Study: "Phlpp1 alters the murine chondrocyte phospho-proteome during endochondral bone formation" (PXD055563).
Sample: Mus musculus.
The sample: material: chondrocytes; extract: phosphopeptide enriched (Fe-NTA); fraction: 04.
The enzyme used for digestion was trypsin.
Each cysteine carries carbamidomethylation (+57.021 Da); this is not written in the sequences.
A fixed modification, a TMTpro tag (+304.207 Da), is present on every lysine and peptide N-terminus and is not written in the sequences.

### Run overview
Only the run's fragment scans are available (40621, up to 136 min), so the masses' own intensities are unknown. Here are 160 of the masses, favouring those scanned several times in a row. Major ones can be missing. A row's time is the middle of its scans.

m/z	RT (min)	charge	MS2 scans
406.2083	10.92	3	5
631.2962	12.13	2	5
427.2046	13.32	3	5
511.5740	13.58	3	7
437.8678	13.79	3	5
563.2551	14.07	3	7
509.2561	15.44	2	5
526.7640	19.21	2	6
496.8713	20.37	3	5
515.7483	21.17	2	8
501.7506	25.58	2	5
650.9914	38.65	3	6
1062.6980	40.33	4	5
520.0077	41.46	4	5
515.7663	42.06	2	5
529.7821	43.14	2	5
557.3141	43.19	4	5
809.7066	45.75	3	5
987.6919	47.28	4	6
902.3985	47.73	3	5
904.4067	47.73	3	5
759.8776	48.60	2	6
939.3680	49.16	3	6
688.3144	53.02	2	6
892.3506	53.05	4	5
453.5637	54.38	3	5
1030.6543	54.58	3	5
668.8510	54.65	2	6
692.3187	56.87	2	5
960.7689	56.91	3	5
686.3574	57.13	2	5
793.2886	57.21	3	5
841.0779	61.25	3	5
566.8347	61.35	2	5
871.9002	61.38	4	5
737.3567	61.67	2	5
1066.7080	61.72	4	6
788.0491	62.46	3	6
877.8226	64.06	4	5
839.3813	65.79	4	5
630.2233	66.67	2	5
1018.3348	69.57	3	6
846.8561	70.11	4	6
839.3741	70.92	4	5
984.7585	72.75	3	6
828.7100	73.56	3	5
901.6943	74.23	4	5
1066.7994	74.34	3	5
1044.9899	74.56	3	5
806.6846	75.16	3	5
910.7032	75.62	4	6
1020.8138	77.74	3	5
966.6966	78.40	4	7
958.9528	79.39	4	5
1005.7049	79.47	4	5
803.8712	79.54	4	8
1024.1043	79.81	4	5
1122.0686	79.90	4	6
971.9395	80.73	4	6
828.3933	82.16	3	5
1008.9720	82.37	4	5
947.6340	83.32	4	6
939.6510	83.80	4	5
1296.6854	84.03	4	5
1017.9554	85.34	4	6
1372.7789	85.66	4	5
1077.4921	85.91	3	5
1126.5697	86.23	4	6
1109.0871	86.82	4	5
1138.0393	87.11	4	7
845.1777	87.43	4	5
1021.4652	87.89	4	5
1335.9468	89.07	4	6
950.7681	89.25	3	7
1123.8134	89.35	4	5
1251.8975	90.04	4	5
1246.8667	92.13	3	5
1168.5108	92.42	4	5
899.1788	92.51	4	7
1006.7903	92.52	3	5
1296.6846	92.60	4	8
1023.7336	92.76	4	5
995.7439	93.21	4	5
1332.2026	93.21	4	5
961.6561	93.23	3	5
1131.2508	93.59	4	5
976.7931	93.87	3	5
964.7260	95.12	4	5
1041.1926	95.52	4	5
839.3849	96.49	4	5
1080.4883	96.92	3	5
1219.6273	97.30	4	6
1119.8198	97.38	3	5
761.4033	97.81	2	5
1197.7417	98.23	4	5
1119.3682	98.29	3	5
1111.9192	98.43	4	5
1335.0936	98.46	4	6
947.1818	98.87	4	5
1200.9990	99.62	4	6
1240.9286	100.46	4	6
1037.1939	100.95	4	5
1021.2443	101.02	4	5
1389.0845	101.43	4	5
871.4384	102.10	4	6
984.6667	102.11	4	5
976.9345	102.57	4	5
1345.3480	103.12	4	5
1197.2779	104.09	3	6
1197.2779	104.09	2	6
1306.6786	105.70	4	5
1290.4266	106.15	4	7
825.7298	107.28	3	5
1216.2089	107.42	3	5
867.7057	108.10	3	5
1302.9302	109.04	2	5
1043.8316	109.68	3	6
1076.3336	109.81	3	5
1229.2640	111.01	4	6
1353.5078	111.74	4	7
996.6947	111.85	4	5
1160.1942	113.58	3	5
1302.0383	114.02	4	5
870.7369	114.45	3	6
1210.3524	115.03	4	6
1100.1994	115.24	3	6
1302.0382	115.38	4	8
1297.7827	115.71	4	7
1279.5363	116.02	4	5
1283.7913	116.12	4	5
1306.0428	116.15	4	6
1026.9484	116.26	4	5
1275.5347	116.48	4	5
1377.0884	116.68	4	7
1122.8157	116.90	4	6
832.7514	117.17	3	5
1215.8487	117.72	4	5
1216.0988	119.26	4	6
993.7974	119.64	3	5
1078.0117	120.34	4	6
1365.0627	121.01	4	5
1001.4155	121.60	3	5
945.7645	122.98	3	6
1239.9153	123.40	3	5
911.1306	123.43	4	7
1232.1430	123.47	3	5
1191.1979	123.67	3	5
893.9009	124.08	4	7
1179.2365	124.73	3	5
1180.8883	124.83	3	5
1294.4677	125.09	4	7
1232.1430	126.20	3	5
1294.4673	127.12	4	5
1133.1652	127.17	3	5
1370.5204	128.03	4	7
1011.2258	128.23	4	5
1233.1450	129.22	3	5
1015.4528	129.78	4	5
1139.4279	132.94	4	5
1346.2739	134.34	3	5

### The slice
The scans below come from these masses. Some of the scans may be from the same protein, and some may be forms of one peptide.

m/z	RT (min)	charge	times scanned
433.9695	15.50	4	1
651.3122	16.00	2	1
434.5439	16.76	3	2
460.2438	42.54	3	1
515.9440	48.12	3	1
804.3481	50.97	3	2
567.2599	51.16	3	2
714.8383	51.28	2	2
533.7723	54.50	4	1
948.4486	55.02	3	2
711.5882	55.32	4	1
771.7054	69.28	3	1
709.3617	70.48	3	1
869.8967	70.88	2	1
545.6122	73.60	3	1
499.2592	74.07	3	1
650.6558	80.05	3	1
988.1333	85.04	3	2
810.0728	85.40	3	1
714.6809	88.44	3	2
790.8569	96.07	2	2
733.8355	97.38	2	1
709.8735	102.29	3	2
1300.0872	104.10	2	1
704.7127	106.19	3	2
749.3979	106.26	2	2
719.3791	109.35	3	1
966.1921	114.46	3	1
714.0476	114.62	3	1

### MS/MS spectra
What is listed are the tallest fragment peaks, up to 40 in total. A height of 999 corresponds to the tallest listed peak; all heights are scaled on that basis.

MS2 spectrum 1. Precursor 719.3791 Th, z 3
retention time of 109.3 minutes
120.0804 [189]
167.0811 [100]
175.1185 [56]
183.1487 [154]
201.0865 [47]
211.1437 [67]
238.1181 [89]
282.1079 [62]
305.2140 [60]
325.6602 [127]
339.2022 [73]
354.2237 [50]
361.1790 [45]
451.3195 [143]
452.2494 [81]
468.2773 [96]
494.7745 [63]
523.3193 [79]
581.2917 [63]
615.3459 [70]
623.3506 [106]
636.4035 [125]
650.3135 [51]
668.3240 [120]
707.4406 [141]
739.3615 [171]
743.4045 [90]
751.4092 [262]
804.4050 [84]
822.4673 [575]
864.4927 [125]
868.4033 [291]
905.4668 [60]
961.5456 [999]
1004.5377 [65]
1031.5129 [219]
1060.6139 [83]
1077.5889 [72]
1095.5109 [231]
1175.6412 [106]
Ions assigned: 175.1185 y1 | 623.3506 y5 | 751.4092 y6 | 864.4927 y7 | 961.5456 y8 | 1060.6139 y9 | 1175.6412 y10 | 452.2494 b1 | 581.2917 b2 | 668.3240 b3 | 739.3615 b4 | 868.4033 b5 | 650.3135 b3-H2O | 804.4050 b5-CH4SO | 183.1487 PI-CO internal | 201.0865 AE internal | 211.1437 PI internal | 339.2022 PIQ internal | 120.0804 imm. F | 305.2140 whole tag
Proposed sequence: M(ox)ESAELDVPIQSIFTR
P(correct): 99%
From: Thrombospondin-1 (Thbs1, P35441)

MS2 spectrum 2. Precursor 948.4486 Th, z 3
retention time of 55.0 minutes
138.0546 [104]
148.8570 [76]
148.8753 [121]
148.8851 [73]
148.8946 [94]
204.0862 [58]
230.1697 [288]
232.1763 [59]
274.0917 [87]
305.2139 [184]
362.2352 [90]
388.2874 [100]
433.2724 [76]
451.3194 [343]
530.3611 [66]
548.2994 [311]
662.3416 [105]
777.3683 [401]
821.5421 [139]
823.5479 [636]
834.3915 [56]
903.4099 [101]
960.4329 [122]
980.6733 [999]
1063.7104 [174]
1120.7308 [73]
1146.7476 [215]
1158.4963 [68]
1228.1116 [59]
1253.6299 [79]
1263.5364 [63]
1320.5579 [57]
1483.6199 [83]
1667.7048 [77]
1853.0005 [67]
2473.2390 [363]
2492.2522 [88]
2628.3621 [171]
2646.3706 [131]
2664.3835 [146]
Ions assigned: 451.3194 y1 | 980.6733 y3 | 362.2352 b1 | 433.2724 b2 | 548.2994 b3 | 662.3416 b4 | 777.3683 b5 | 834.3915 b6 | 1063.7104 y4-H3PO4 | 903.4099 b7-H3PO4 | 960.4329 b8-H3PO4 | 1263.5364 b11-H3PO4 | 1320.5579 b12-H3PO4 | 1483.6199 b13-H3PO4 | 530.3611 PK internal | 305.2139 whole tag
Proposed sequence: GADNDGS(ph)GSESGYTT(ph)PKK
P(correct): 35%
Close rivals: GADNDGSGSES(ph)GYTT(ph)PKK - 25%; GADNDGSGS(ph)ESGYTT(ph)PKK - 20%; GADNDGSGSESGYT(ph)T(ph)PKK - 5%
From: FMR1-interacting protein NUFIP2 (Nufip2, Q5F2E7)

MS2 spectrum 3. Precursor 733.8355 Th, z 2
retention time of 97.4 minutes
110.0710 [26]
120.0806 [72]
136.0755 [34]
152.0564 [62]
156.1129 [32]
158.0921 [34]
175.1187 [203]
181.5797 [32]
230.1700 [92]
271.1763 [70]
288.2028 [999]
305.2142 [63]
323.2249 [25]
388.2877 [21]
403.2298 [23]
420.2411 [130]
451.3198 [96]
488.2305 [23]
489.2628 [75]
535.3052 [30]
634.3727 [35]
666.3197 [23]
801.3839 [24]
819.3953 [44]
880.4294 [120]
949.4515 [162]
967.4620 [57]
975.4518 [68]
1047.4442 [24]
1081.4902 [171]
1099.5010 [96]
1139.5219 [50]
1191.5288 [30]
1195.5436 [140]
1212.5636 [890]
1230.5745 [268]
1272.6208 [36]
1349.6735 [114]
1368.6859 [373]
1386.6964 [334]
Ions assigned: 175.1187 y1 | 288.2028 y2 | 403.2298 y3 | 880.4294 y7 | 420.2411 b1 | 158.0921 y1-NH3 | 271.1763 y2-NH3 | 949.4515 y8-H3PO4 | 489.2628 b2-H3PO4 | 819.3953 b5-H3PO4 | 1081.4902 b7-H3PO4 | 120.0806 imm. F | 305.2142 whole tag
Proposed sequence: DS(ph)WGSFDLR
P(correct): 98%
From: FMR1-interacting protein NUFIP2 (Nufip2, Q5F2E7)

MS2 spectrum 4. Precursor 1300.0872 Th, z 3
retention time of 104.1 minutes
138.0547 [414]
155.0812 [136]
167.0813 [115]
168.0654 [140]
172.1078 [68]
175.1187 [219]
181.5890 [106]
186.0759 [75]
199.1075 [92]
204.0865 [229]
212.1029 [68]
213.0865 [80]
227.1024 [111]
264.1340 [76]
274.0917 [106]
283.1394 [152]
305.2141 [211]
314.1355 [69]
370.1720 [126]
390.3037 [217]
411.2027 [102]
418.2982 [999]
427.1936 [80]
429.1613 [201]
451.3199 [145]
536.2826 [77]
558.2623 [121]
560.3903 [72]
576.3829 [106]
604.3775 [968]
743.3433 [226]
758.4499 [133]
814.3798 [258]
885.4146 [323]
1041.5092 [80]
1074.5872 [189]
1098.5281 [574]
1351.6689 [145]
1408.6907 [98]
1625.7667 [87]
Ions assigned: no assignments
Proposed sequence: no peptide assigned

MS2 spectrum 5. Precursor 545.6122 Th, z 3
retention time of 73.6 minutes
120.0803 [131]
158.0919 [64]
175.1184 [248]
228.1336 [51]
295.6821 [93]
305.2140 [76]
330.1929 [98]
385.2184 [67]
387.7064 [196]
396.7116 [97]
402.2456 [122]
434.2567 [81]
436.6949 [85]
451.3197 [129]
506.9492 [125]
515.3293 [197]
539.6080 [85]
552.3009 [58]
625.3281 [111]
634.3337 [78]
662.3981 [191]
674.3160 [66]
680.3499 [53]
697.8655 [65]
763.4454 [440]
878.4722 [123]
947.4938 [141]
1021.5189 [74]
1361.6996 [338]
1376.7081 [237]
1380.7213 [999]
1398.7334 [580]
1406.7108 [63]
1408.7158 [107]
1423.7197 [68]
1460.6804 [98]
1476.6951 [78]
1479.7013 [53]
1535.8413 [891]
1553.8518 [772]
Ions assigned: 175.1184 y1 | 402.2456 y3 | 515.3293 y4 | 662.3981 y5 | 763.4454 y6 | 878.4722 y7 | 434.2567 b1 | 295.6821 b2++ | 436.6949 b4++ | 674.3160 b8++ | 158.0919 y1-NH3 | 385.2184 y3-NH3 | 947.4938 y8-H3PO4 | 552.3009 y9-H3PO4++ | 330.1929 b3-H3PO4++ | 387.7064 b4-H3PO4++ | 625.3281 b8-H3PO4++ | 539.6080 parent-H2O+++ | 120.0803 imm. F | 305.2140 whole tag
Proposed sequence: ERS(ph)DTFINLR
P(correct): 99%
From: Calpain-2 catalytic subunit (Capn2, O08529)

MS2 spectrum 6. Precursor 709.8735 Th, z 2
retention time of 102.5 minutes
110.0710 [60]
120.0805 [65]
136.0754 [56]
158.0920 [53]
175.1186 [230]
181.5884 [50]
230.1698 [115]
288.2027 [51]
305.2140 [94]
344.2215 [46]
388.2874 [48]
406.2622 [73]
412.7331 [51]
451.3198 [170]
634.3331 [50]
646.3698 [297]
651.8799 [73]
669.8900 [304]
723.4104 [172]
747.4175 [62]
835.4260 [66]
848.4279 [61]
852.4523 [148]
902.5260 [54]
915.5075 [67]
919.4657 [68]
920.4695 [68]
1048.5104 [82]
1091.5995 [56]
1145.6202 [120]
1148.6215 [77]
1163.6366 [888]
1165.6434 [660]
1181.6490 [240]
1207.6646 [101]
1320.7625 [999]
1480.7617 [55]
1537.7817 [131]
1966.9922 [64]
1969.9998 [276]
Ions assigned: 175.1186 y1 | 288.2027 y2 | 634.3331 y5 | 747.4175 y6 | 406.2622 b1 | 158.0920 y1-NH3 | 915.5075 y8-H3PO4 | 902.5260 b6-H3PO4 | 305.2140 whole tag
Proposed sequence: TVS(ph)LSQMLR
P(correct): 90%
From: Protein Noxp20 (Fam114a1, Q9D281)
Likely also present: RFDEILEASDGIMVAR [z=3] - 646.3698 y6 | 723.4104 b3 | 848.4279 y8 | 852.4523 b4 | 919.4657 y9 | 1048.5104 y10 | 1207.6646 b7 | 1480.7617 b10 | 1537.7817 b11

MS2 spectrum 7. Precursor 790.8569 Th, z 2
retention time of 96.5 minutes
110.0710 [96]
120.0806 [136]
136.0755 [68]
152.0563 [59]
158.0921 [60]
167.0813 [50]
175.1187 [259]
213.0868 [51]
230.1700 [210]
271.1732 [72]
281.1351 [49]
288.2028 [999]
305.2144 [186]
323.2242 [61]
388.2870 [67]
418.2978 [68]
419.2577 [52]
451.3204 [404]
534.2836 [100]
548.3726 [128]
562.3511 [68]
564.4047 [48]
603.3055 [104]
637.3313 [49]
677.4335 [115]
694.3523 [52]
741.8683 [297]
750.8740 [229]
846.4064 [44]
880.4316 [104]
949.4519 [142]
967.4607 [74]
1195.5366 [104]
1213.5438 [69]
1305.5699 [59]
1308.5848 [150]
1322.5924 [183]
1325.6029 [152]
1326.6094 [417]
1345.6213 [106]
Relative to scan 3, the neutral mass is about 114.04 Da heavier. Recurring here: that scan's y1, y2 and y7. Shifted by that mass: scan 3's b1 to 534.2836 (b2 here).
Ions assigned: 175.1187 y1 | 288.2028 y2 | 637.3313 y5 | 694.3523 y6 | 880.4316 y7 | 419.2577 b1 | 534.2836 b2 | 158.0921 y1-NH3 | 271.1732 y2-NH3 | 949.4519 y8-H3PO4 | 603.3055 b3-H3PO4 | 846.4064 b5-H3PO4 | 1195.5366 b8-H3PO4 | 741.8683 parent-H3PO4++ | 120.0806 imm. F | 305.2144 whole tag
Proposed sequence: NDS(ph)WGSFDLR
P(correct): 99%
From: FMR1-interacting protein NUFIP2 (Nufip2, Q5F2E7)

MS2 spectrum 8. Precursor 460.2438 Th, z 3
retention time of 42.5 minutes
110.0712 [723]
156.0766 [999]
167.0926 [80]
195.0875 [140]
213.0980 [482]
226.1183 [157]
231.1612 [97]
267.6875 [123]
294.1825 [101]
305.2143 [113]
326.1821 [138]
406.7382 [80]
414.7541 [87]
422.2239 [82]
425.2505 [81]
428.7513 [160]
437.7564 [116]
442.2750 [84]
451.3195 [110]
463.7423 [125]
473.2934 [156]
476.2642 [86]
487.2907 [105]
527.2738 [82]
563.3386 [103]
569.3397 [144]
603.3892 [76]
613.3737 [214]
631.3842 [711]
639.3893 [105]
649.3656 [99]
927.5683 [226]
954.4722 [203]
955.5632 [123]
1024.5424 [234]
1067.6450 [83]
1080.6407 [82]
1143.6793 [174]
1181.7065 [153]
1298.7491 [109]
Ions assigned: 156.0766 y1 | 213.0980 y2 | 326.1821 y3 | 425.2505 y4 | 231.1612 b1++ | 954.4722 b5 | 527.2738 b6++ | 195.0875 y2-H2O | 631.3842 b3-H3PO4 | 428.7513 b5-H3PO4++ | 955.5632 b6-H3PO4 | 563.3386 b8-H3PO4++ | 226.1183 PQ internal | 110.0712 imm. H | 305.2143 whole tag
Proposed sequence: RTS(ph)PQVLGH
P(correct): 90%
Close rivals: RT(ph)SPQVLGH - 10%
From: FMR1-interacting protein NUFIP2 (Nufip2, Q5F2E7)

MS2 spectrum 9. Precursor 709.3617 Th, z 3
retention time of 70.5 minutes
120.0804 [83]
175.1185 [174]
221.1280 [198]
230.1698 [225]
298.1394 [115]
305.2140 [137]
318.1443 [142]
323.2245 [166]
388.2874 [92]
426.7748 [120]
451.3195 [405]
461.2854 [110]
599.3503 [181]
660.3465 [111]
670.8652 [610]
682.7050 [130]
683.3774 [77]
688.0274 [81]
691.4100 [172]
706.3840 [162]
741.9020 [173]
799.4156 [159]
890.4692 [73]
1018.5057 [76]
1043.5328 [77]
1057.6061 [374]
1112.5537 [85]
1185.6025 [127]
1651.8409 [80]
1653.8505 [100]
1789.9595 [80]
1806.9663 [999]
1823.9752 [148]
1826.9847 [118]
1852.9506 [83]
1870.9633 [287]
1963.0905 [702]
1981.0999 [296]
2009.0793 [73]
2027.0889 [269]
Ions assigned: 175.1185 y1 | 426.7748 b2++ | 599.3503 y5-CH4SO | 1043.5328 y9-CH4SO | 461.2854 b3-H3PO4++ | 683.3774 b7-H3PO4++ | 688.0274 parent-CH4SO+++ | 305.2140 whole tag
Proposed sequence: KDS(ph)ISEDEM(ox)VLR
P(correct): 85%
From: WD and tetratricopeptide repeats protein 1 (Wdtc1, Q80ZK9)

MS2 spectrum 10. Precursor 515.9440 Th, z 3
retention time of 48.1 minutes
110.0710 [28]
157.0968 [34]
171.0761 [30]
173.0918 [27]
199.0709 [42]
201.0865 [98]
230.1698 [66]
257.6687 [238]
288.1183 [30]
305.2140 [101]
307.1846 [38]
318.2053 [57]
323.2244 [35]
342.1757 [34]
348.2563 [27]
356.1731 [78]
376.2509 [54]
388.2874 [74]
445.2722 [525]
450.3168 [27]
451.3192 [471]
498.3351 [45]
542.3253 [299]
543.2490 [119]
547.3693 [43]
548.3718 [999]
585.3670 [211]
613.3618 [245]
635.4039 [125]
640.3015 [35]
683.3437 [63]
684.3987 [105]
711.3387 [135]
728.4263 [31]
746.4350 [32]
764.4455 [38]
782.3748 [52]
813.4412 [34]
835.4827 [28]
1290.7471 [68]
Ions assigned: 451.3192 y1 | 548.3718 y2 | 635.4039 y3 | 318.2053 y3++ | 764.4455 y4 | 835.4827 y5 | 376.2509 b1 | 543.2490 b2 | 640.3015 b3 | 711.3387 b4 | 782.3748 b5 | 746.4350 y4-H2O | 445.2722 b2-H3PO4 | 542.3253 b3-H3PO4 | 613.3618 b4-H3PO4 | 684.3987 b5-H3PO4 | 813.4412 b6-H3PO4 | 348.2563 a1 | 683.3437 a4 | 173.0918 AE-CO internal | 201.0865 AE internal | 288.1183 AES internal | 305.2140 whole tag
Proposed sequence: AS(ph)PAAESPK
P(correct): 99%
From: Polyhomeotic-like protein 1 (Phc1, Q64028)

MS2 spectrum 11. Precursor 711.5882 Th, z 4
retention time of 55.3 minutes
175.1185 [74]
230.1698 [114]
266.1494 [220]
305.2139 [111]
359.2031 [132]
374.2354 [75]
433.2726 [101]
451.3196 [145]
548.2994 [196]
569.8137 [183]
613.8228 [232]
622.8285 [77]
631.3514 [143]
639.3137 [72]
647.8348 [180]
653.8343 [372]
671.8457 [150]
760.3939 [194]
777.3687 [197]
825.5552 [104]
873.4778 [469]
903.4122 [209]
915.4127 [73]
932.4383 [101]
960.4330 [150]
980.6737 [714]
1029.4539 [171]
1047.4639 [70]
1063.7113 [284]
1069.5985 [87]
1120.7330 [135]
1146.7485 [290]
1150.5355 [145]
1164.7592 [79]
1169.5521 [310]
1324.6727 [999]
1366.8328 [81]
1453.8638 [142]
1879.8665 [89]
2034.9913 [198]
Ions assigned: 451.3196 y1 | 980.6737 y3 | 433.2726 b2 | 548.2994 b3 | 777.3687 b5 | 1063.7113 y4-H3PO4 | 1164.7592 y5-H3PO4 | 903.4122 b7-H3PO4 | 960.4330 b8-H3PO4 | 1047.4639 b9-H3PO4 | 305.2139 whole tag
Proposed sequence: GADNDGS(ph)GSESGYTT(ph)PKK
P(correct): 45%
Close rivals: GADNDGSGSES(ph)GYTT(ph)PKK - 20%; GADNDGSGS(ph)ESGYTT(ph)PKK - 20%
From: FMR1-interacting protein NUFIP2 (Nufip2, Q5F2E7)

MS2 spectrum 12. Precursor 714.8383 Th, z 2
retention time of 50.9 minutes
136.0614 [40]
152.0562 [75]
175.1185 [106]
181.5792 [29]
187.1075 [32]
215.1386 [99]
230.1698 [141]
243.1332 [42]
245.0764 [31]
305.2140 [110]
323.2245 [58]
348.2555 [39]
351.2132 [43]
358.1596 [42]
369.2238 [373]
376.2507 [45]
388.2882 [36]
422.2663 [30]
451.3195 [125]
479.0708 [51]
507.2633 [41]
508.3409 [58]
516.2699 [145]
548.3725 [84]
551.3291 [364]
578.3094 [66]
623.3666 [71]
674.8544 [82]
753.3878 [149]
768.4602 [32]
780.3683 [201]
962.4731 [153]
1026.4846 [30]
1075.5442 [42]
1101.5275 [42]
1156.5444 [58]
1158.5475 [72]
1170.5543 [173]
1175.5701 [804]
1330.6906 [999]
Ions assigned: 175.1185 y1 | 369.2238 y3 | 376.2507 b1 | 578.3094 b3 | 780.3683 b5 | 351.2132 y3-H2O | 551.3291 y5-H3PO4 | 753.3878 y7-H3PO4 | 962.4731 b7-H3PO4 | 348.2555 a1 | 305.2140 whole tag
Proposed sequence: ASDSDLS(ph)PPR
P(correct): 99%
From: BUD13 homolog (Bud13, Q8R149)

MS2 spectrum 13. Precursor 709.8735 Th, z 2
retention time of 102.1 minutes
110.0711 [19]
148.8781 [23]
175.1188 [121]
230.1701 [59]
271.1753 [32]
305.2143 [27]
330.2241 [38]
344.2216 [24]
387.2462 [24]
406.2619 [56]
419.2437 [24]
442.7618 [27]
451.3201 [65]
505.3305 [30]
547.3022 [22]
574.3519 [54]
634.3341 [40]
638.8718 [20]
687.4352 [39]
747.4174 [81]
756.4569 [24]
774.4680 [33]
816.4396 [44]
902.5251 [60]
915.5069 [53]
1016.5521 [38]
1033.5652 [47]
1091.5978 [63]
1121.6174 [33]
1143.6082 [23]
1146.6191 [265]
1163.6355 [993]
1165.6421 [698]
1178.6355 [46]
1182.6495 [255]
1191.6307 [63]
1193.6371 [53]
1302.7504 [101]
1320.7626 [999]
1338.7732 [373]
Same precursor as scan 6 and at about the same time. Shared peaks include that scan's b1, y1, y5 and y6.
Ions assigned: 175.1188 y1 | 419.2437 y3 | 547.3022 y4 | 634.3341 y5 | 747.4174 y6 | 406.2619 b1 | 505.3305 b2 | 271.1753 y2-NH3 | 816.4396 y7-H3PO4 | 915.5069 y8-H3PO4 | 574.3519 b3-H3PO4 | 687.4352 b4-H3PO4 | 774.4680 b5-H3PO4 | 902.5251 b6-H3PO4 | 1033.5652 b7-H3PO4 | 305.2143 whole tag
Proposed sequence: TVS(ph)LSQMLR
P(correct): 90%
From: Protein Noxp20 (Fam114a1, Q9D281)

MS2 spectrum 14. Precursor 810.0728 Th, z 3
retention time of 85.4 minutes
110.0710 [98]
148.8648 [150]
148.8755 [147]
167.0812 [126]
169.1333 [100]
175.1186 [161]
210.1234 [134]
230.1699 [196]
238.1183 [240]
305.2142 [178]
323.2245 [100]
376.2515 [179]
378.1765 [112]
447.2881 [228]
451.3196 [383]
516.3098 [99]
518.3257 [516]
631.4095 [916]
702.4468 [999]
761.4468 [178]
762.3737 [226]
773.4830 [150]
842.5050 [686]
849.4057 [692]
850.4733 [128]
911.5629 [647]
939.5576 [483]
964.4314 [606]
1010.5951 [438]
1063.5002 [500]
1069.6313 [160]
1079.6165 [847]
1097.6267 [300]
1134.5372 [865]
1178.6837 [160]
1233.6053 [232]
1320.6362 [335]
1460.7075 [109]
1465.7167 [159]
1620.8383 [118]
Ions assigned: 175.1186 y1 | 762.3737 y7 | 849.4057 y8 | 964.4314 y9 | 1063.5002 y10 | 1134.5372 y11 | 1233.6053 y12 | 1320.6362 y13 | 376.2515 b1 | 447.2881 b2 | 518.3257 b3 | 631.4095 b4 | 702.4468 b5 | 773.4830 b6 | 842.5050 b7-H3PO4 | 939.5576 b8-H3PO4 | 1010.5951 b9-H3PO4 | 1097.6267 b10-H3PO4 | 305.2142 whole tag
Proposed sequence: AAALAAS(ph)PASVAVDSGSELNSR
P(correct): 99%
From: T-box transcription factor TBX3 (Tbx3, P70324)

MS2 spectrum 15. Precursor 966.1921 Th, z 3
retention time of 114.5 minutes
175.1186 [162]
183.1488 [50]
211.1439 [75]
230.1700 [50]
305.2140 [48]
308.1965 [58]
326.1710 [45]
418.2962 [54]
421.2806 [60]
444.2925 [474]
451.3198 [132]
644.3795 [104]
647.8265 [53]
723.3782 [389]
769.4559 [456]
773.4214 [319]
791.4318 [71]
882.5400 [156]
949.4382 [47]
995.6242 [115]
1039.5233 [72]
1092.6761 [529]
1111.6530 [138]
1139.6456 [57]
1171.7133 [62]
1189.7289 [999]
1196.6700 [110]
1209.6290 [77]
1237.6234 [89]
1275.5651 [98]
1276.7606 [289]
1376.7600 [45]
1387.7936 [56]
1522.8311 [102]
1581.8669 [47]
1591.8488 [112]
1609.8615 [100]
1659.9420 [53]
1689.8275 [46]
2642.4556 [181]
Ions assigned: 175.1186 y1 | 444.2925 y4 | 769.4559 y7 | 882.5400 y8 | 995.6242 y9 | 1092.6761 y10 | 1189.7289 y11 | 1276.7606 y12 | 1659.9420 y16 | 1237.6234 b8 | 647.8265 b9++ | 1171.7133 y11-H2O | 1387.7936 y13-NH3 | 1209.6290 y23-H2O++ | 644.3795 b3-H3PO4 | 773.4214 b4-H3PO4 | 1139.6456 b8-H3PO4 | 1196.6700 b9-H3PO4 | 1522.8311 b12-H3PO4 | 1609.8615 b13-H3PO4 | 1689.8275 b13-H2O | 183.1488 PL-CO internal | 211.1439 PL internal | 308.1965 PPL internal | 326.1710 EPV internal | 421.2806 PPLL internal | 305.2140 whole tag
Proposed sequence: RNS(ph)EPVGLGPTQSPPLLPLDLGVR
P(correct): 99%
From: FH2 domain-containing protein 1 (Fhdc1, Q3ULZ2)

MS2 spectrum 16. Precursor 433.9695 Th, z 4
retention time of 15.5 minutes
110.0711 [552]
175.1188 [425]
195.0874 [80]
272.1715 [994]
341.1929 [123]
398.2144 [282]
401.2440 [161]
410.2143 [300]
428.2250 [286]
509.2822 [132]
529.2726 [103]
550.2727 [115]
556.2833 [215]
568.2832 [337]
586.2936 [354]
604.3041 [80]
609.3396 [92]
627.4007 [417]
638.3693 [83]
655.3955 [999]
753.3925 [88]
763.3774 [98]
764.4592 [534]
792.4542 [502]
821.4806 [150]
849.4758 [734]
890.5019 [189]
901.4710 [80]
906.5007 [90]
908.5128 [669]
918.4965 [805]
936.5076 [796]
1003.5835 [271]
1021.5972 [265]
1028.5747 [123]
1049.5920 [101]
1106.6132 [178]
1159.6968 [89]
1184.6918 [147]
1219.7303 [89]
Ions assigned: 175.1188 y1 | 272.1715 y2 | 655.3955 b3 | 792.4542 b4 | 849.4758 b5 | 936.5076 b6 | 1049.5920 b7 | 1106.6132 b8 | 341.1929 y3-H3PO4 | 428.2250 y4-H3PO4 | 529.2726 y5-H3PO4 | 586.2936 y6-H3PO4 | 638.3693 b3-NH3 | 918.4965 b6-H2O | 627.4007 a3 | 764.4592 a4 | 821.4806 a5 | 908.5128 a6 | 1021.5972 a7 | 195.0874 GH internal | 110.0711 imm. H
Proposed sequence: RGHHGSLGTSS(ph)PR
P(correct): 95%
From: BUD13 homolog (Bud13, Q8R149)

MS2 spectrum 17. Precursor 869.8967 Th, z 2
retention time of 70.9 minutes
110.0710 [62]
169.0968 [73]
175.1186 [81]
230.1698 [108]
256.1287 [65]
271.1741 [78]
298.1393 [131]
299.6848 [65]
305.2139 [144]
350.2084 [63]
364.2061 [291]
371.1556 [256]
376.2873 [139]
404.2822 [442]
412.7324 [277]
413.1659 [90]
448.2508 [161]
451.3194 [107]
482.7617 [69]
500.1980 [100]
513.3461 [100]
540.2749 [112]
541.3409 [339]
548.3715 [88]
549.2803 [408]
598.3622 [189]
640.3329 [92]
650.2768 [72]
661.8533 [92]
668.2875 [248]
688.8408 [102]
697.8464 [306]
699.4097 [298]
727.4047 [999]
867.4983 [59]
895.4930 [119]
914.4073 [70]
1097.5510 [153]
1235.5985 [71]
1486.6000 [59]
Ions assigned: 404.2822 b1 | 541.3409 b2 | 598.3622 b3 | 727.4047 b4 | 895.4930 b6 | 448.2508 b6++ | 1097.5510 b8 | 549.2803 b8++ | 914.4073 y9-H3PO4 | 482.7617 b7-H2O++ | 540.2749 b8-H2O++ | 640.3329 b10-H3PO4++ | 697.8464 b11-H3PO4++ | 376.2873 a1 | 513.3461 a2 | 699.4097 a4 | 867.4983 a6 | 169.0968 PA internal | 256.1287 PAS internal | 298.1393 EPA internal | 371.1556 PASD internal | 110.0710 imm. H | 305.2139 whole tag
Proposed sequence: VHGEPASDLS(ph)DID
P(correct): 95%
From: Bromodomain-containing protein 1 (Brd1, G5E8P1)

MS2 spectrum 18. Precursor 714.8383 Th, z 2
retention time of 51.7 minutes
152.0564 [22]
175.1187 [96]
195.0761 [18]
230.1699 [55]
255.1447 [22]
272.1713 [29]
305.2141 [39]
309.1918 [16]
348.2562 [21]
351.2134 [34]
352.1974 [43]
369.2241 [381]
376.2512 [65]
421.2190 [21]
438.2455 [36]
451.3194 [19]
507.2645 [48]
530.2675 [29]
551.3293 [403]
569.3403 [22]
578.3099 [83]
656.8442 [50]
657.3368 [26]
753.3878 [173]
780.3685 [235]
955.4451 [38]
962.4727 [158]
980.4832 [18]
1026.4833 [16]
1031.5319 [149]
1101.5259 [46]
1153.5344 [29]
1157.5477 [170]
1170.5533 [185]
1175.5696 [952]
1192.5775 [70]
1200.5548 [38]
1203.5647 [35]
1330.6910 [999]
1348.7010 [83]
The same precursor as scan 12. The peaks in common include scan 12's b1, b3, b5, y1 and y3.
Ions assigned: 175.1187 y1 | 272.1713 y2 | 369.2241 y3 | 376.2512 b1 | 578.3099 b3 | 780.3685 b5 | 255.1447 y2-NH3 | 351.2134 y3-H2O | 352.1974 y3-NH3 | 438.2455 y4-H3PO4 | 551.3293 y5-H3PO4 | 753.3878 y7-H3PO4 | 955.4451 y9-H3PO4 | 962.4727 b7-H3PO4 | 348.2562 a1 | 305.2141 whole tag
Proposed sequence: ASDSDLS(ph)PPR
P(correct): 99%
From: BUD13 homolog (Bud13, Q8R149)

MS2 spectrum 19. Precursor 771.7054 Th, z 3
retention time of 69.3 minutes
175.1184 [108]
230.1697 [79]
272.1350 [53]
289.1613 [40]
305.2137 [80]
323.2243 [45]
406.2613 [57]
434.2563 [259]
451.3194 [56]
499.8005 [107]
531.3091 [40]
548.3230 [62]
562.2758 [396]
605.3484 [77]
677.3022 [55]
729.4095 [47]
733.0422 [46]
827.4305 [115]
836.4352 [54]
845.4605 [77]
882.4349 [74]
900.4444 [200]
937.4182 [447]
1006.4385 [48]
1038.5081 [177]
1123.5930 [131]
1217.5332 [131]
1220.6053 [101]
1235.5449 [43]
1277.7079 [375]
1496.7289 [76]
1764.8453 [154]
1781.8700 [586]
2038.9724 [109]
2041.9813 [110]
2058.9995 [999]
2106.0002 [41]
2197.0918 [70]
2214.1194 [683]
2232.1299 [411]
Ions assigned: 175.1184 y1 | 289.1613 y2 | 562.2758 y4 | 677.3022 y5 | 937.4182 y7 | 434.2563 b1 | 531.3091 b2 | 729.4095 b4 | 499.8005 b6++ | 548.3230 b7++ | 605.3484 b8++ | 272.1350 y2-NH3 | 1006.4385 y8-H3PO4 | 1217.5332 y10-H3PO4 | 1781.8700 y15-H3PO4 | 827.4305 b12-H3PO4++ | 406.2613 a1 | 305.2137 whole tag
Proposed sequence: EPPTIRPNS(ph)PYDLCNR
P(correct): 99%
From: Ubiquitin carboxyl-terminal hydrolase 28 (Usp28, Q5I043)

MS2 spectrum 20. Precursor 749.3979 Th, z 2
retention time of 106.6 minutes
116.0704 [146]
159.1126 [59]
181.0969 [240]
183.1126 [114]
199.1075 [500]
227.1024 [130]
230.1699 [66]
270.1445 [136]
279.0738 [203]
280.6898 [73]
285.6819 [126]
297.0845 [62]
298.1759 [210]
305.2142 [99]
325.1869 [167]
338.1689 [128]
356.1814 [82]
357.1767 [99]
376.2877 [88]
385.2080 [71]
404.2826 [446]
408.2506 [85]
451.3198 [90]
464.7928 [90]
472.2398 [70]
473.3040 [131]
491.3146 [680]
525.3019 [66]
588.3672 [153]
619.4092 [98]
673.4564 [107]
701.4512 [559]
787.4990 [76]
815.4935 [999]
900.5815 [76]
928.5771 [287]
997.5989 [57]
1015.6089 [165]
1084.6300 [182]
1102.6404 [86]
Ions assigned: 116.0704 y1 | 297.0845 y2 | 404.2826 b1 | 491.3146 b2 | 588.3672 b3 | 701.4512 b4 | 815.4935 b5 | 928.5771 b6 | 1015.6089 b7 | 1102.6404 b8 | 199.1075 y2-H3PO4 | 279.0738 y2-H2O | 298.1759 y3-H3PO4 | 385.2080 y4-H3PO4 | 472.2398 y5-H3PO4 | 473.3040 b2-H2O | 997.5989 b7-H2O | 1084.6300 b8-H2O | 376.2877 a1 | 673.4564 a4 | 787.4990 a5 | 900.5815 a6 | 325.1869 PLN internal | 525.3019 PLNLS internal | 305.2142 whole tag
Proposed sequence: VSPLNLSSVT(ph)P
P(correct): 99%
From: Cell division cycle protein 23 homolog (Cdc23, Q8BGZ4)

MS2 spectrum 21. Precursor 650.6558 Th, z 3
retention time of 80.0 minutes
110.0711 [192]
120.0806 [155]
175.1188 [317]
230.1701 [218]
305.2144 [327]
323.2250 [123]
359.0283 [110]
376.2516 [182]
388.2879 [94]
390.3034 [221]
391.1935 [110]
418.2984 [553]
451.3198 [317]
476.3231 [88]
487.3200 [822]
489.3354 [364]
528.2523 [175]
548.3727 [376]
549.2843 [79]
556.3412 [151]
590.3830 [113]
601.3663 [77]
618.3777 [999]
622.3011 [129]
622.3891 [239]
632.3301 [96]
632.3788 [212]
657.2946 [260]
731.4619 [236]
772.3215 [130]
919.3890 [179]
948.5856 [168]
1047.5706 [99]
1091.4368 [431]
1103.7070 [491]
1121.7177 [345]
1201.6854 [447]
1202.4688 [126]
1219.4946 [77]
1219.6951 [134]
Ions assigned: 175.1188 y1 | 391.1935 y3 | 528.2523 y4 | 657.2946 y5 | 772.3215 y6 | 919.3890 y7 | 1091.4368 y9 | 1219.4946 y10 | 418.2984 b1 | 489.3354 b2 | 618.3777 b3 | 731.4619 b4 | 1202.4688 y10-NH3 | 390.3034 a1 | 590.3830 a3 | 110.0711 imm. H | 120.0806 imm. F | 305.2144 whole tag
Proposed sequence: LAELQGDFDEHTDR
P(correct): 99%
From: Isoform 2 of Inhibitor of nuclear factor kappa-B kinase-interacting protein (Ikbip, Q9DBZ1-2)

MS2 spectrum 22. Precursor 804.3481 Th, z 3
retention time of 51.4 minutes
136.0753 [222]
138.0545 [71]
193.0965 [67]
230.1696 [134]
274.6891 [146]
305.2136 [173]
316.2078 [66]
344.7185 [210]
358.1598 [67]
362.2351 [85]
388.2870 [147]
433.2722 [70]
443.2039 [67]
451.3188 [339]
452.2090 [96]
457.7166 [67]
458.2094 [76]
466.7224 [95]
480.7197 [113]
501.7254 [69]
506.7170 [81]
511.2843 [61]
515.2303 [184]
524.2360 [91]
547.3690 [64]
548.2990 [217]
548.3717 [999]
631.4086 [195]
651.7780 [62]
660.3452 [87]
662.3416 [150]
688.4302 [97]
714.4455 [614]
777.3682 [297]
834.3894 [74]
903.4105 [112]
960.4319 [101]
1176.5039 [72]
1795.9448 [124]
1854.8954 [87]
Ions assigned: 451.3188 y1 | 548.3717 y2 | 274.6891 y2++ | 362.2351 b1 | 433.2722 b2 | 548.2990 b3 | 662.3416 b4 | 777.3682 b5 | 834.3894 b6 | 631.4086 y3-H3PO4 | 316.2078 y3-H3PO4++ | 903.4105 b7-H3PO4 | 960.4319 b8-H3PO4 | 1176.5039 b10-H3PO4 | 136.0753 imm. Y | 305.2136 whole tag
Proposed sequence: GADNDGS(ph)GSESGYTT(ph)PK
P(correct): 98%
From: FMR1-interacting protein NUFIP2 (Nufip2, Q5F2E7)

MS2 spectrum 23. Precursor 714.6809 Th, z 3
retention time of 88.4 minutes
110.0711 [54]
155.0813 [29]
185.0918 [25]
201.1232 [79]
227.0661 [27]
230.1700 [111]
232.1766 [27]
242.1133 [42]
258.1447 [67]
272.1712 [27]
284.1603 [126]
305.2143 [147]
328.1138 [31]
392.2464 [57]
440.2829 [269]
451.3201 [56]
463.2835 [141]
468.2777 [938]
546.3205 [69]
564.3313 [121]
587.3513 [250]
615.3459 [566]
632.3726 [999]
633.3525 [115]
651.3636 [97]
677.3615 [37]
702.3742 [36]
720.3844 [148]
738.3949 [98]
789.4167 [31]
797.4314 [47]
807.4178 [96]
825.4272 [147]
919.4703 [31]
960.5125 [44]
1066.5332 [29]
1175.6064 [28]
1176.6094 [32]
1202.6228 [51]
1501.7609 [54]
Ions assigned: 392.2464 b1 | 463.2835 b2 | 564.3313 b3 | 651.3636 b4 | 738.3949 b5 | 825.4272 b6 | 1066.5332 b9 | 201.1232 y2-H2O | 546.3205 b3-H2O | 633.3525 b4-H2O | 720.3844 b5-H2O | 807.4178 b6-H2O | 797.4314 a6 | 242.1133 SPG internal | 110.0711 imm. H | 305.2143 whole tag
Proposed sequence: SATSSSPGSPIHS(ph)LETSL
P(correct): 55%
Close rivals: SATSSSPGSPLHSLET(ph)SL - 15%; SATSSSPGSPIHSLETS(ph)L - 10%; SATSSSPGS(ph)PIHSLETSL - 5%
From: Plasma membrane calcium-transporting ATPase 1 (Atp2b1, G5E829) (or a close relative)

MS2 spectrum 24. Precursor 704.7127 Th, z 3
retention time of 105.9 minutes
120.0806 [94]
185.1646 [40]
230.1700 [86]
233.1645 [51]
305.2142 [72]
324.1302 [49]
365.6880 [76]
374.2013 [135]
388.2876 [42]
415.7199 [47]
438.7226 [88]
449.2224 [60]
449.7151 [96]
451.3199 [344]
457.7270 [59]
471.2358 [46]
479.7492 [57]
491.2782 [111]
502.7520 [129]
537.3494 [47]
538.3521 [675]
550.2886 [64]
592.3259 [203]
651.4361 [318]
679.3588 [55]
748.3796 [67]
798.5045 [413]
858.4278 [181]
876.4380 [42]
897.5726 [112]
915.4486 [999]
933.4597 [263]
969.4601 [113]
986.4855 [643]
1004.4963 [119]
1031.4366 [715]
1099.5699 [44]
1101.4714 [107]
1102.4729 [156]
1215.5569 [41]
Ions assigned: 451.3199 y1 | 538.3521 y2 | 651.4361 y3 | 798.5045 y4 | 897.5726 y5 | 491.2782 b2 | 592.3259 b3 | 679.3588 b4 | 1031.4366 b7 | 1102.4729 b8 | 1215.5569 b9 | 748.3796 b5-H3PO4 | 876.4380 b6-H3PO4 | 933.4597 b7-H3PO4 | 1004.4963 b8-H3PO4 | 120.0806 imm. F | 305.2142 whole tag
Proposed sequence: ADTSS(ph)QGALVFLSK
P(correct): 95%
Close rivals: ADTS(ph)SQGALVFLSK - 5%
From: FMR1-interacting protein NUFIP2 (Nufip2, Q5F2E7)

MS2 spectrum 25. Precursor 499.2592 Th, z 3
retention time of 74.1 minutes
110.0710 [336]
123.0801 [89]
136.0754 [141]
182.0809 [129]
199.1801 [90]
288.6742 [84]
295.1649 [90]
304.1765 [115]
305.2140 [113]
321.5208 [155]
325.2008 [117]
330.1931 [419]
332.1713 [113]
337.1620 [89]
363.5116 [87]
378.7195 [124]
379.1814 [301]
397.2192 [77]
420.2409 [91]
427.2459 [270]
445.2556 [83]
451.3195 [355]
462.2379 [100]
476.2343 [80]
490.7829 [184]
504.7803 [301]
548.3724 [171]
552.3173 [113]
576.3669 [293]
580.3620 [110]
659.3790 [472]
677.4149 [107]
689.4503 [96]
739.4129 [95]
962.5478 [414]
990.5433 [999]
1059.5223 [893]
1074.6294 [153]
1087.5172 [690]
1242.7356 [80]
Ions assigned: 182.0809 y1 | 295.1649 y2 | 739.4129 y6 | 420.2409 b1 | 288.6742 b2++ | 379.1814 b3++ | 476.2343 b5++ | 659.3790 b3-H3PO4 | 330.1931 b3-H3PO4++ | 378.7195 b4-H3PO4++ | 427.2459 b5-H3PO4++ | 990.5433 b6-H3PO4 | 552.3173 b7-H3PO4++ | 332.1713 PPH internal | 445.2556 PPHL internal | 110.0710 imm. H | 136.0754 imm. Y | 305.2140 whole tag
Proposed sequence: DRT(ph)PPHLLY
P(correct): 99%
From: Putative RNA-binding protein 15B (Rbm15b, Q6PHZ5)

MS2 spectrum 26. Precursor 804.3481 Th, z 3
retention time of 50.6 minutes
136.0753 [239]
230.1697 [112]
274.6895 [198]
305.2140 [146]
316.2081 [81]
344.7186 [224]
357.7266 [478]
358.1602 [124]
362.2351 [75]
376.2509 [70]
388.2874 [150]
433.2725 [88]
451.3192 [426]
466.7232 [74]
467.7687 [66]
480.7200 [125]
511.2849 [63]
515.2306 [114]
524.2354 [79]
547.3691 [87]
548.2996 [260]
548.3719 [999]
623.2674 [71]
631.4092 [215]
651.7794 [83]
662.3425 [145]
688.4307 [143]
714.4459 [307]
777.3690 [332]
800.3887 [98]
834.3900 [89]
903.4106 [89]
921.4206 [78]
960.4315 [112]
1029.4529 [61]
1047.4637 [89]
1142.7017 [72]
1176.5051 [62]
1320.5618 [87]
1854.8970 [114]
Same precursor as scan 22. A modification may sit on another residue here, which would move the fragments between the two sites. Shared peaks include scan 22's b2, b3, b4, b5, b6, y1, y2 and y2++.
Ions assigned: 451.3192 y1 | 548.3719 y2 | 274.6895 y2++ | 362.2351 b1 | 433.2725 b2 | 548.2996 b3 | 662.3425 b4 | 777.3690 b5 | 834.3900 b6 | 921.4206 b7 | 631.4092 y3-H3PO4 | 316.2081 y3-H3PO4++ | 903.4106 b7-H2O | 960.4315 b8-H2O | 1047.4637 b9-H3PO4 | 1176.5051 b10-H3PO4 | 1320.5618 b12-H3PO4 | 136.0753 imm. Y | 305.2140 whole tag
Proposed sequence: GADNDGSGS(ph)ESGYTT(ph)PK
P(correct): 50%
Close rivals: GADNDGS(ph)GSESGYTT(ph)PK - 40%
From: FMR1-interacting protein NUFIP2 (Nufip2, Q5F2E7)

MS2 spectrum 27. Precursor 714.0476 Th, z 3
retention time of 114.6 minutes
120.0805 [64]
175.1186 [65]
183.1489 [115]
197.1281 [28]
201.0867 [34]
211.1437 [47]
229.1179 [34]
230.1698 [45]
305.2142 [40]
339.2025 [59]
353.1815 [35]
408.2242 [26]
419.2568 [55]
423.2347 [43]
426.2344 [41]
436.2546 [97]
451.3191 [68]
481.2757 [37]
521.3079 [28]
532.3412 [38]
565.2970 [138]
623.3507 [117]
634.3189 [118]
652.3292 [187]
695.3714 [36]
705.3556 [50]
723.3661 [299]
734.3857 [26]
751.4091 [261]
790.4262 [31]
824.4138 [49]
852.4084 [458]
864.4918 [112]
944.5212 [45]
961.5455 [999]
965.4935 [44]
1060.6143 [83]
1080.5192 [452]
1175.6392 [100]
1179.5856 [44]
Compared with scan 1, the neutral mass is about 15.99 Da lighter. Shared peaks include that scan's y1, y5, y6, y7, y8, y9 and y10. Shifted by that mass: that scan's b1 to 436.2546, b2 to 565.2970, b3 to 652.3292, b4 to 723.3661, b5 to 852.4084.
Ions assigned: 175.1186 y1 | 423.2347 y3 | 623.3507 y5 | 751.4091 y6 | 864.4918 y7 | 961.5455 y8 | 481.2757 y8++ | 1060.6143 y9 | 1175.6392 y10 | 436.2546 b1 | 565.2970 b2 | 652.3292 b3 | 723.3661 b4 | 852.4084 b5 | 965.4935 b6 | 1080.5192 b7 | 1179.5856 b8 | 734.3857 y6-NH3 | 944.5212 y8-NH3 | 634.3189 b3-H2O | 705.3556 b4-H2O | 695.3714 a4 | 824.4138 a5 | 183.1489 PI-CO internal | 197.1281 VP internal | 201.0867 AE internal | 211.1437 PI internal | 229.1179 LD internal | 339.2025 PIQ internal | 426.2344 PIQS internal | 120.0805 imm. F | 305.2142 whole tag
Proposed sequence: MESAELDVPIQSIFTR
P(correct): 99%
From: Thrombospondin-1 (Thbs1, P35441)

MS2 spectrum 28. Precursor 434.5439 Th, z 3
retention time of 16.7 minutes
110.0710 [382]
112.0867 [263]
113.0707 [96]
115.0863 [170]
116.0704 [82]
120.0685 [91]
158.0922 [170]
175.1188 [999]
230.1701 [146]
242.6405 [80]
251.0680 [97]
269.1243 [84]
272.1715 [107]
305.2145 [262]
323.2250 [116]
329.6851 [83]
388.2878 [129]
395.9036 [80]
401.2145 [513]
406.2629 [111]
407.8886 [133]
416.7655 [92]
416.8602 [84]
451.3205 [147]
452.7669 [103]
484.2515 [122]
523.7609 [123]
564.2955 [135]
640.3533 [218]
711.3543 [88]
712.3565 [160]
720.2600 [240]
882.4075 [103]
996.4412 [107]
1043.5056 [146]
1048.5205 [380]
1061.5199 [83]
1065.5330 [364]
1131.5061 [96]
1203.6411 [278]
Ions assigned: 175.1188 y1 | 401.2145 y3 | 564.2955 b3 | 158.0922 y1-NH3 | 484.2515 y4-H3PO4 | 640.3533 y5-H3PO4 | 112.0867 imm. R-NH3 | 305.2145 whole tag
Proposed sequence: GSDRT(ph)PER
P(correct): 95%
From: Putative RNA-binding protein 15B (Rbm15b, Q6PHZ5)

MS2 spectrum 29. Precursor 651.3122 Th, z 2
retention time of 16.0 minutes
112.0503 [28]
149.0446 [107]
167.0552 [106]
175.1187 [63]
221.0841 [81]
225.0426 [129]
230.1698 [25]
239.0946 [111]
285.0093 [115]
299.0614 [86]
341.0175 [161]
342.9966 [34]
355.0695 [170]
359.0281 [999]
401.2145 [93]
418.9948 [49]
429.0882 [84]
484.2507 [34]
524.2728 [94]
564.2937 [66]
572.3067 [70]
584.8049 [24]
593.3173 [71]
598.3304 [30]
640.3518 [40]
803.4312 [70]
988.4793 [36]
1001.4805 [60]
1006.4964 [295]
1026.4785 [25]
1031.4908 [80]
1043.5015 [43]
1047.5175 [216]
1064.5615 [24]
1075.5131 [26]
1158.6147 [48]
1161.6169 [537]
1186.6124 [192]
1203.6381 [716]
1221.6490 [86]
Same neutral mass as scan 28, in a different charge state. Shared peaks include that scan's b3, y1 and y3.
Ions assigned: 175.1187 y1 | 401.2145 y3 | 564.2937 b3 | 484.2507 y4-H3PO4 | 640.3518 y5-H3PO4 | 803.4312 b5-H3PO4
Proposed sequence: GSDRT(ph)PER
P(correct): 90%
From: Putative RNA-binding protein 15B (Rbm15b, Q6PHZ5)

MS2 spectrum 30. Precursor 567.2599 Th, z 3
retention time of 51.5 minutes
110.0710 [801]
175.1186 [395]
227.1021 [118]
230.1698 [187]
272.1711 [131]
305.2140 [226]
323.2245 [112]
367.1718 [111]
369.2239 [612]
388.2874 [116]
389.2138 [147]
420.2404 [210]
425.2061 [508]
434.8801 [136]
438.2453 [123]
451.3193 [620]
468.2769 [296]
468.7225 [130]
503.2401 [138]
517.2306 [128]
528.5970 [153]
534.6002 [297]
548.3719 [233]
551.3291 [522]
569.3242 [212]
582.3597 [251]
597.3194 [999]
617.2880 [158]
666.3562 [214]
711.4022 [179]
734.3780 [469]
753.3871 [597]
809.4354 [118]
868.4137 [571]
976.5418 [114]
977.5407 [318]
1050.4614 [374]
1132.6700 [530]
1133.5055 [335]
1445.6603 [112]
Ions assigned: 175.1186 y1 | 272.1711 y2 | 369.2239 y3 | 468.2769 b1 | 597.3194 b2 | 734.3780 b3 | 425.2061 b4++ | 468.7225 b5++ | 438.2453 y4-H3PO4 | 551.3291 y5-H3PO4 | 666.3562 y6-H3PO4 | 753.3871 y7-H3PO4 | 868.4137 y8-H3PO4 | 503.2401 y9-H3PO4++ | 517.2306 b6-H2O++ | 617.2880 b8-H3PO4++ | 569.3242 a2 | 534.6002 parent-H3PO4+++ | 110.0710 imm. H | 305.2140 whole tag
Proposed sequence: YEHDSDLS(ph)PPR
P(correct): 99%
From: BUD13 homolog (Bud13, Q8R149)

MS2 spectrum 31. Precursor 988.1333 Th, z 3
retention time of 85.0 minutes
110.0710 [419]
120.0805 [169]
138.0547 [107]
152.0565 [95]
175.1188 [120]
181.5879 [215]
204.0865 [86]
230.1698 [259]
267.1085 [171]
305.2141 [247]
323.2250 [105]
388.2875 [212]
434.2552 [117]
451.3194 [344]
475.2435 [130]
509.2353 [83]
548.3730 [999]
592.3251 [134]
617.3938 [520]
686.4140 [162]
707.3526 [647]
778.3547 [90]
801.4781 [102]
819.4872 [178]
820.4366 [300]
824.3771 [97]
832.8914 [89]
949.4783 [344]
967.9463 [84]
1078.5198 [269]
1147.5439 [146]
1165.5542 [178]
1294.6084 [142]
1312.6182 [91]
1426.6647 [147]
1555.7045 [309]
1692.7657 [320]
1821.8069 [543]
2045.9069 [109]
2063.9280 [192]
Ions assigned: no assignments
Proposed sequence: no peptide assigned

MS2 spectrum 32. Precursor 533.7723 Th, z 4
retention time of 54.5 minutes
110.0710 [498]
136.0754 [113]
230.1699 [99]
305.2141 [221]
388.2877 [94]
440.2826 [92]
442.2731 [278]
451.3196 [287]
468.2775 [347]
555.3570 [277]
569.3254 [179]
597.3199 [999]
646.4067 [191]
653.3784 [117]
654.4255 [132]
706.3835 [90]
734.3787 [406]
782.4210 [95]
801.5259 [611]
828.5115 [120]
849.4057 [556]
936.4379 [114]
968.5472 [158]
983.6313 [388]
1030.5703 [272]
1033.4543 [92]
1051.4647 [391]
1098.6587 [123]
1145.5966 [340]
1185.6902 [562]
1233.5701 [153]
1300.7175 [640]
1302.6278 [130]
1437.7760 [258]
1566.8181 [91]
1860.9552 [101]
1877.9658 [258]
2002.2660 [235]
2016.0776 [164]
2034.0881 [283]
Relative to scan 30, this peptide measures about 432.30 Da heavier. Shared peaks include scan 30's b1, b2 and b3. Moved by the same mass: scan 30's y3 to 801.5259 (y4 here).
Ions assigned: 451.3196 y1 | 801.5259 y4 | 468.2775 b1 | 597.3199 b2 | 734.3787 b3 | 849.4057 b4 | 936.4379 b5 | 1051.4647 b6 | 983.6313 y6-H3PO4 | 1098.6587 y7-H3PO4 | 1185.6902 y8-H3PO4 | 1300.7175 y9-H3PO4 | 1437.7760 y10-H3PO4 | 1566.8181 y11-H3PO4 | 1033.4543 b6-H2O | 1233.5701 b8-H3PO4 | 440.2826 a1 | 569.3254 a2 | 706.3835 a3 | 110.0710 imm. H | 136.0754 imm. Y | 305.2141 whole tag
Proposed sequence: YEHDSDLS(ph)PPRK
P(correct): 99%
From: BUD13 homolog (Bud13, Q8R149)

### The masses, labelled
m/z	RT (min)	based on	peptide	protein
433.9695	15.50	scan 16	RGHHGSLGTSS(ph)PR	Bud13
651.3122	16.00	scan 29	GSDRT(ph)PER	Rbm15b
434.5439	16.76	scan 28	GSDRT(ph)PER	Rbm15b
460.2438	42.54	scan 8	RTS(ph)PQVLGH (site uncertain)	Nufip2
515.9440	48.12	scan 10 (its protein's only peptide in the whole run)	AS(ph)PAAESPK	Phc1 (rests on one peptide)
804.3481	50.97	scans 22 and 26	GADNDGS(ph)GSESGYTT(ph)PK	Nufip2
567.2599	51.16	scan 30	YEHDSDLS(ph)PPR	Bud13
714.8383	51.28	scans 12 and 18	ASDSDLS(ph)PPR	Bud13
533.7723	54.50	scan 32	YEHDSDLS(ph)PPRK	Bud13
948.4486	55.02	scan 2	GADNDGS(ph)GSESGYTT(ph)PKK (site uncertain)	Nufip2
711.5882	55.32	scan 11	GADNDGS(ph)GSESGYTT(ph)PKK (site uncertain)	Nufip2
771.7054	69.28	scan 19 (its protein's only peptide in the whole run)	EPPTIRPNS(ph)PYDLCNR	Usp28 (rests on one peptide)
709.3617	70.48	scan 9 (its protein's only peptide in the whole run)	KDS(ph)ISEDEM(ox)VLR	Wdtc1 (rests on one peptide)
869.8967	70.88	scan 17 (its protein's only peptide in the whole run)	VHGEPASDLS(ph)DID	Brd1 (rests on one peptide)
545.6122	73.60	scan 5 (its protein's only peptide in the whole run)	ERS(ph)DTFINLR	Capn2 (rests on one peptide)
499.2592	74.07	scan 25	DRT(ph)PPHLLY	Rbm15b
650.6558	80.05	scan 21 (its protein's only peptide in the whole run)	LAELQGDFDEHTDR	Ikbip (rests on one peptide)
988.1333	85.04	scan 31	not assigned	-
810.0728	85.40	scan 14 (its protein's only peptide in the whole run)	AAALAAS(ph)PASVAVDSGSELNSR	Tbx3 (rests on one peptide)
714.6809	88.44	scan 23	SATSSSPGSPIHS(ph)LETSL (site uncertain)	Atp2b1 (or a close relative)
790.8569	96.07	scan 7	NDS(ph)WGSFDLR	Nufip2
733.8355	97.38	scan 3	DS(ph)WGSFDLR	Nufip2
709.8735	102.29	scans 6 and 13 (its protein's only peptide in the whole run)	TVS(ph)LSQMLR	Fam114a1 (rests on one peptide)
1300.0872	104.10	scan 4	not assigned	-
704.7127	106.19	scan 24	ADTSS(ph)QGALVFLSK (site uncertain)	Nufip2
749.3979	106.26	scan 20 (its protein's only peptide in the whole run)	VSPLNLSSVT(ph)P	Cdc23 (rests on one peptide)
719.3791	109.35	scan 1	M(ox)ESAELDVPIQSIFTR	Thbs1
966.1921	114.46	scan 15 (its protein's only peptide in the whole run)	RNS(ph)EPVGLGPTQSPPLLPLDLGVR	Fhdc1 (rests on one peptide)
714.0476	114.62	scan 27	MESAELDVPIQSIFTR	Thbs1

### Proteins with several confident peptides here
- Scans 2, 3, 7, 8, 11, 22, 24 and 26: 6 peptides of FMR1-interacting protein NUFIP2 (Nufip2, Q5F2E7). These scans cover residues 207-224, 568-576, 601-614 and 647-656 of its 692 residues.
- Scans 12, 16, 18, 30 and 32: 4 peptides of BUD13 homolog (Bud13, Q8R149). These scans cover residues 254-266, 337-348 and 370-379 of its 637 residues.
- Scans 25, 28 and 29: 2 peptides of Putative RNA-binding protein 15B (Rbm15b, Q6PHZ5). These scans cover residues 527-535 and 624-631 of its 887 residues.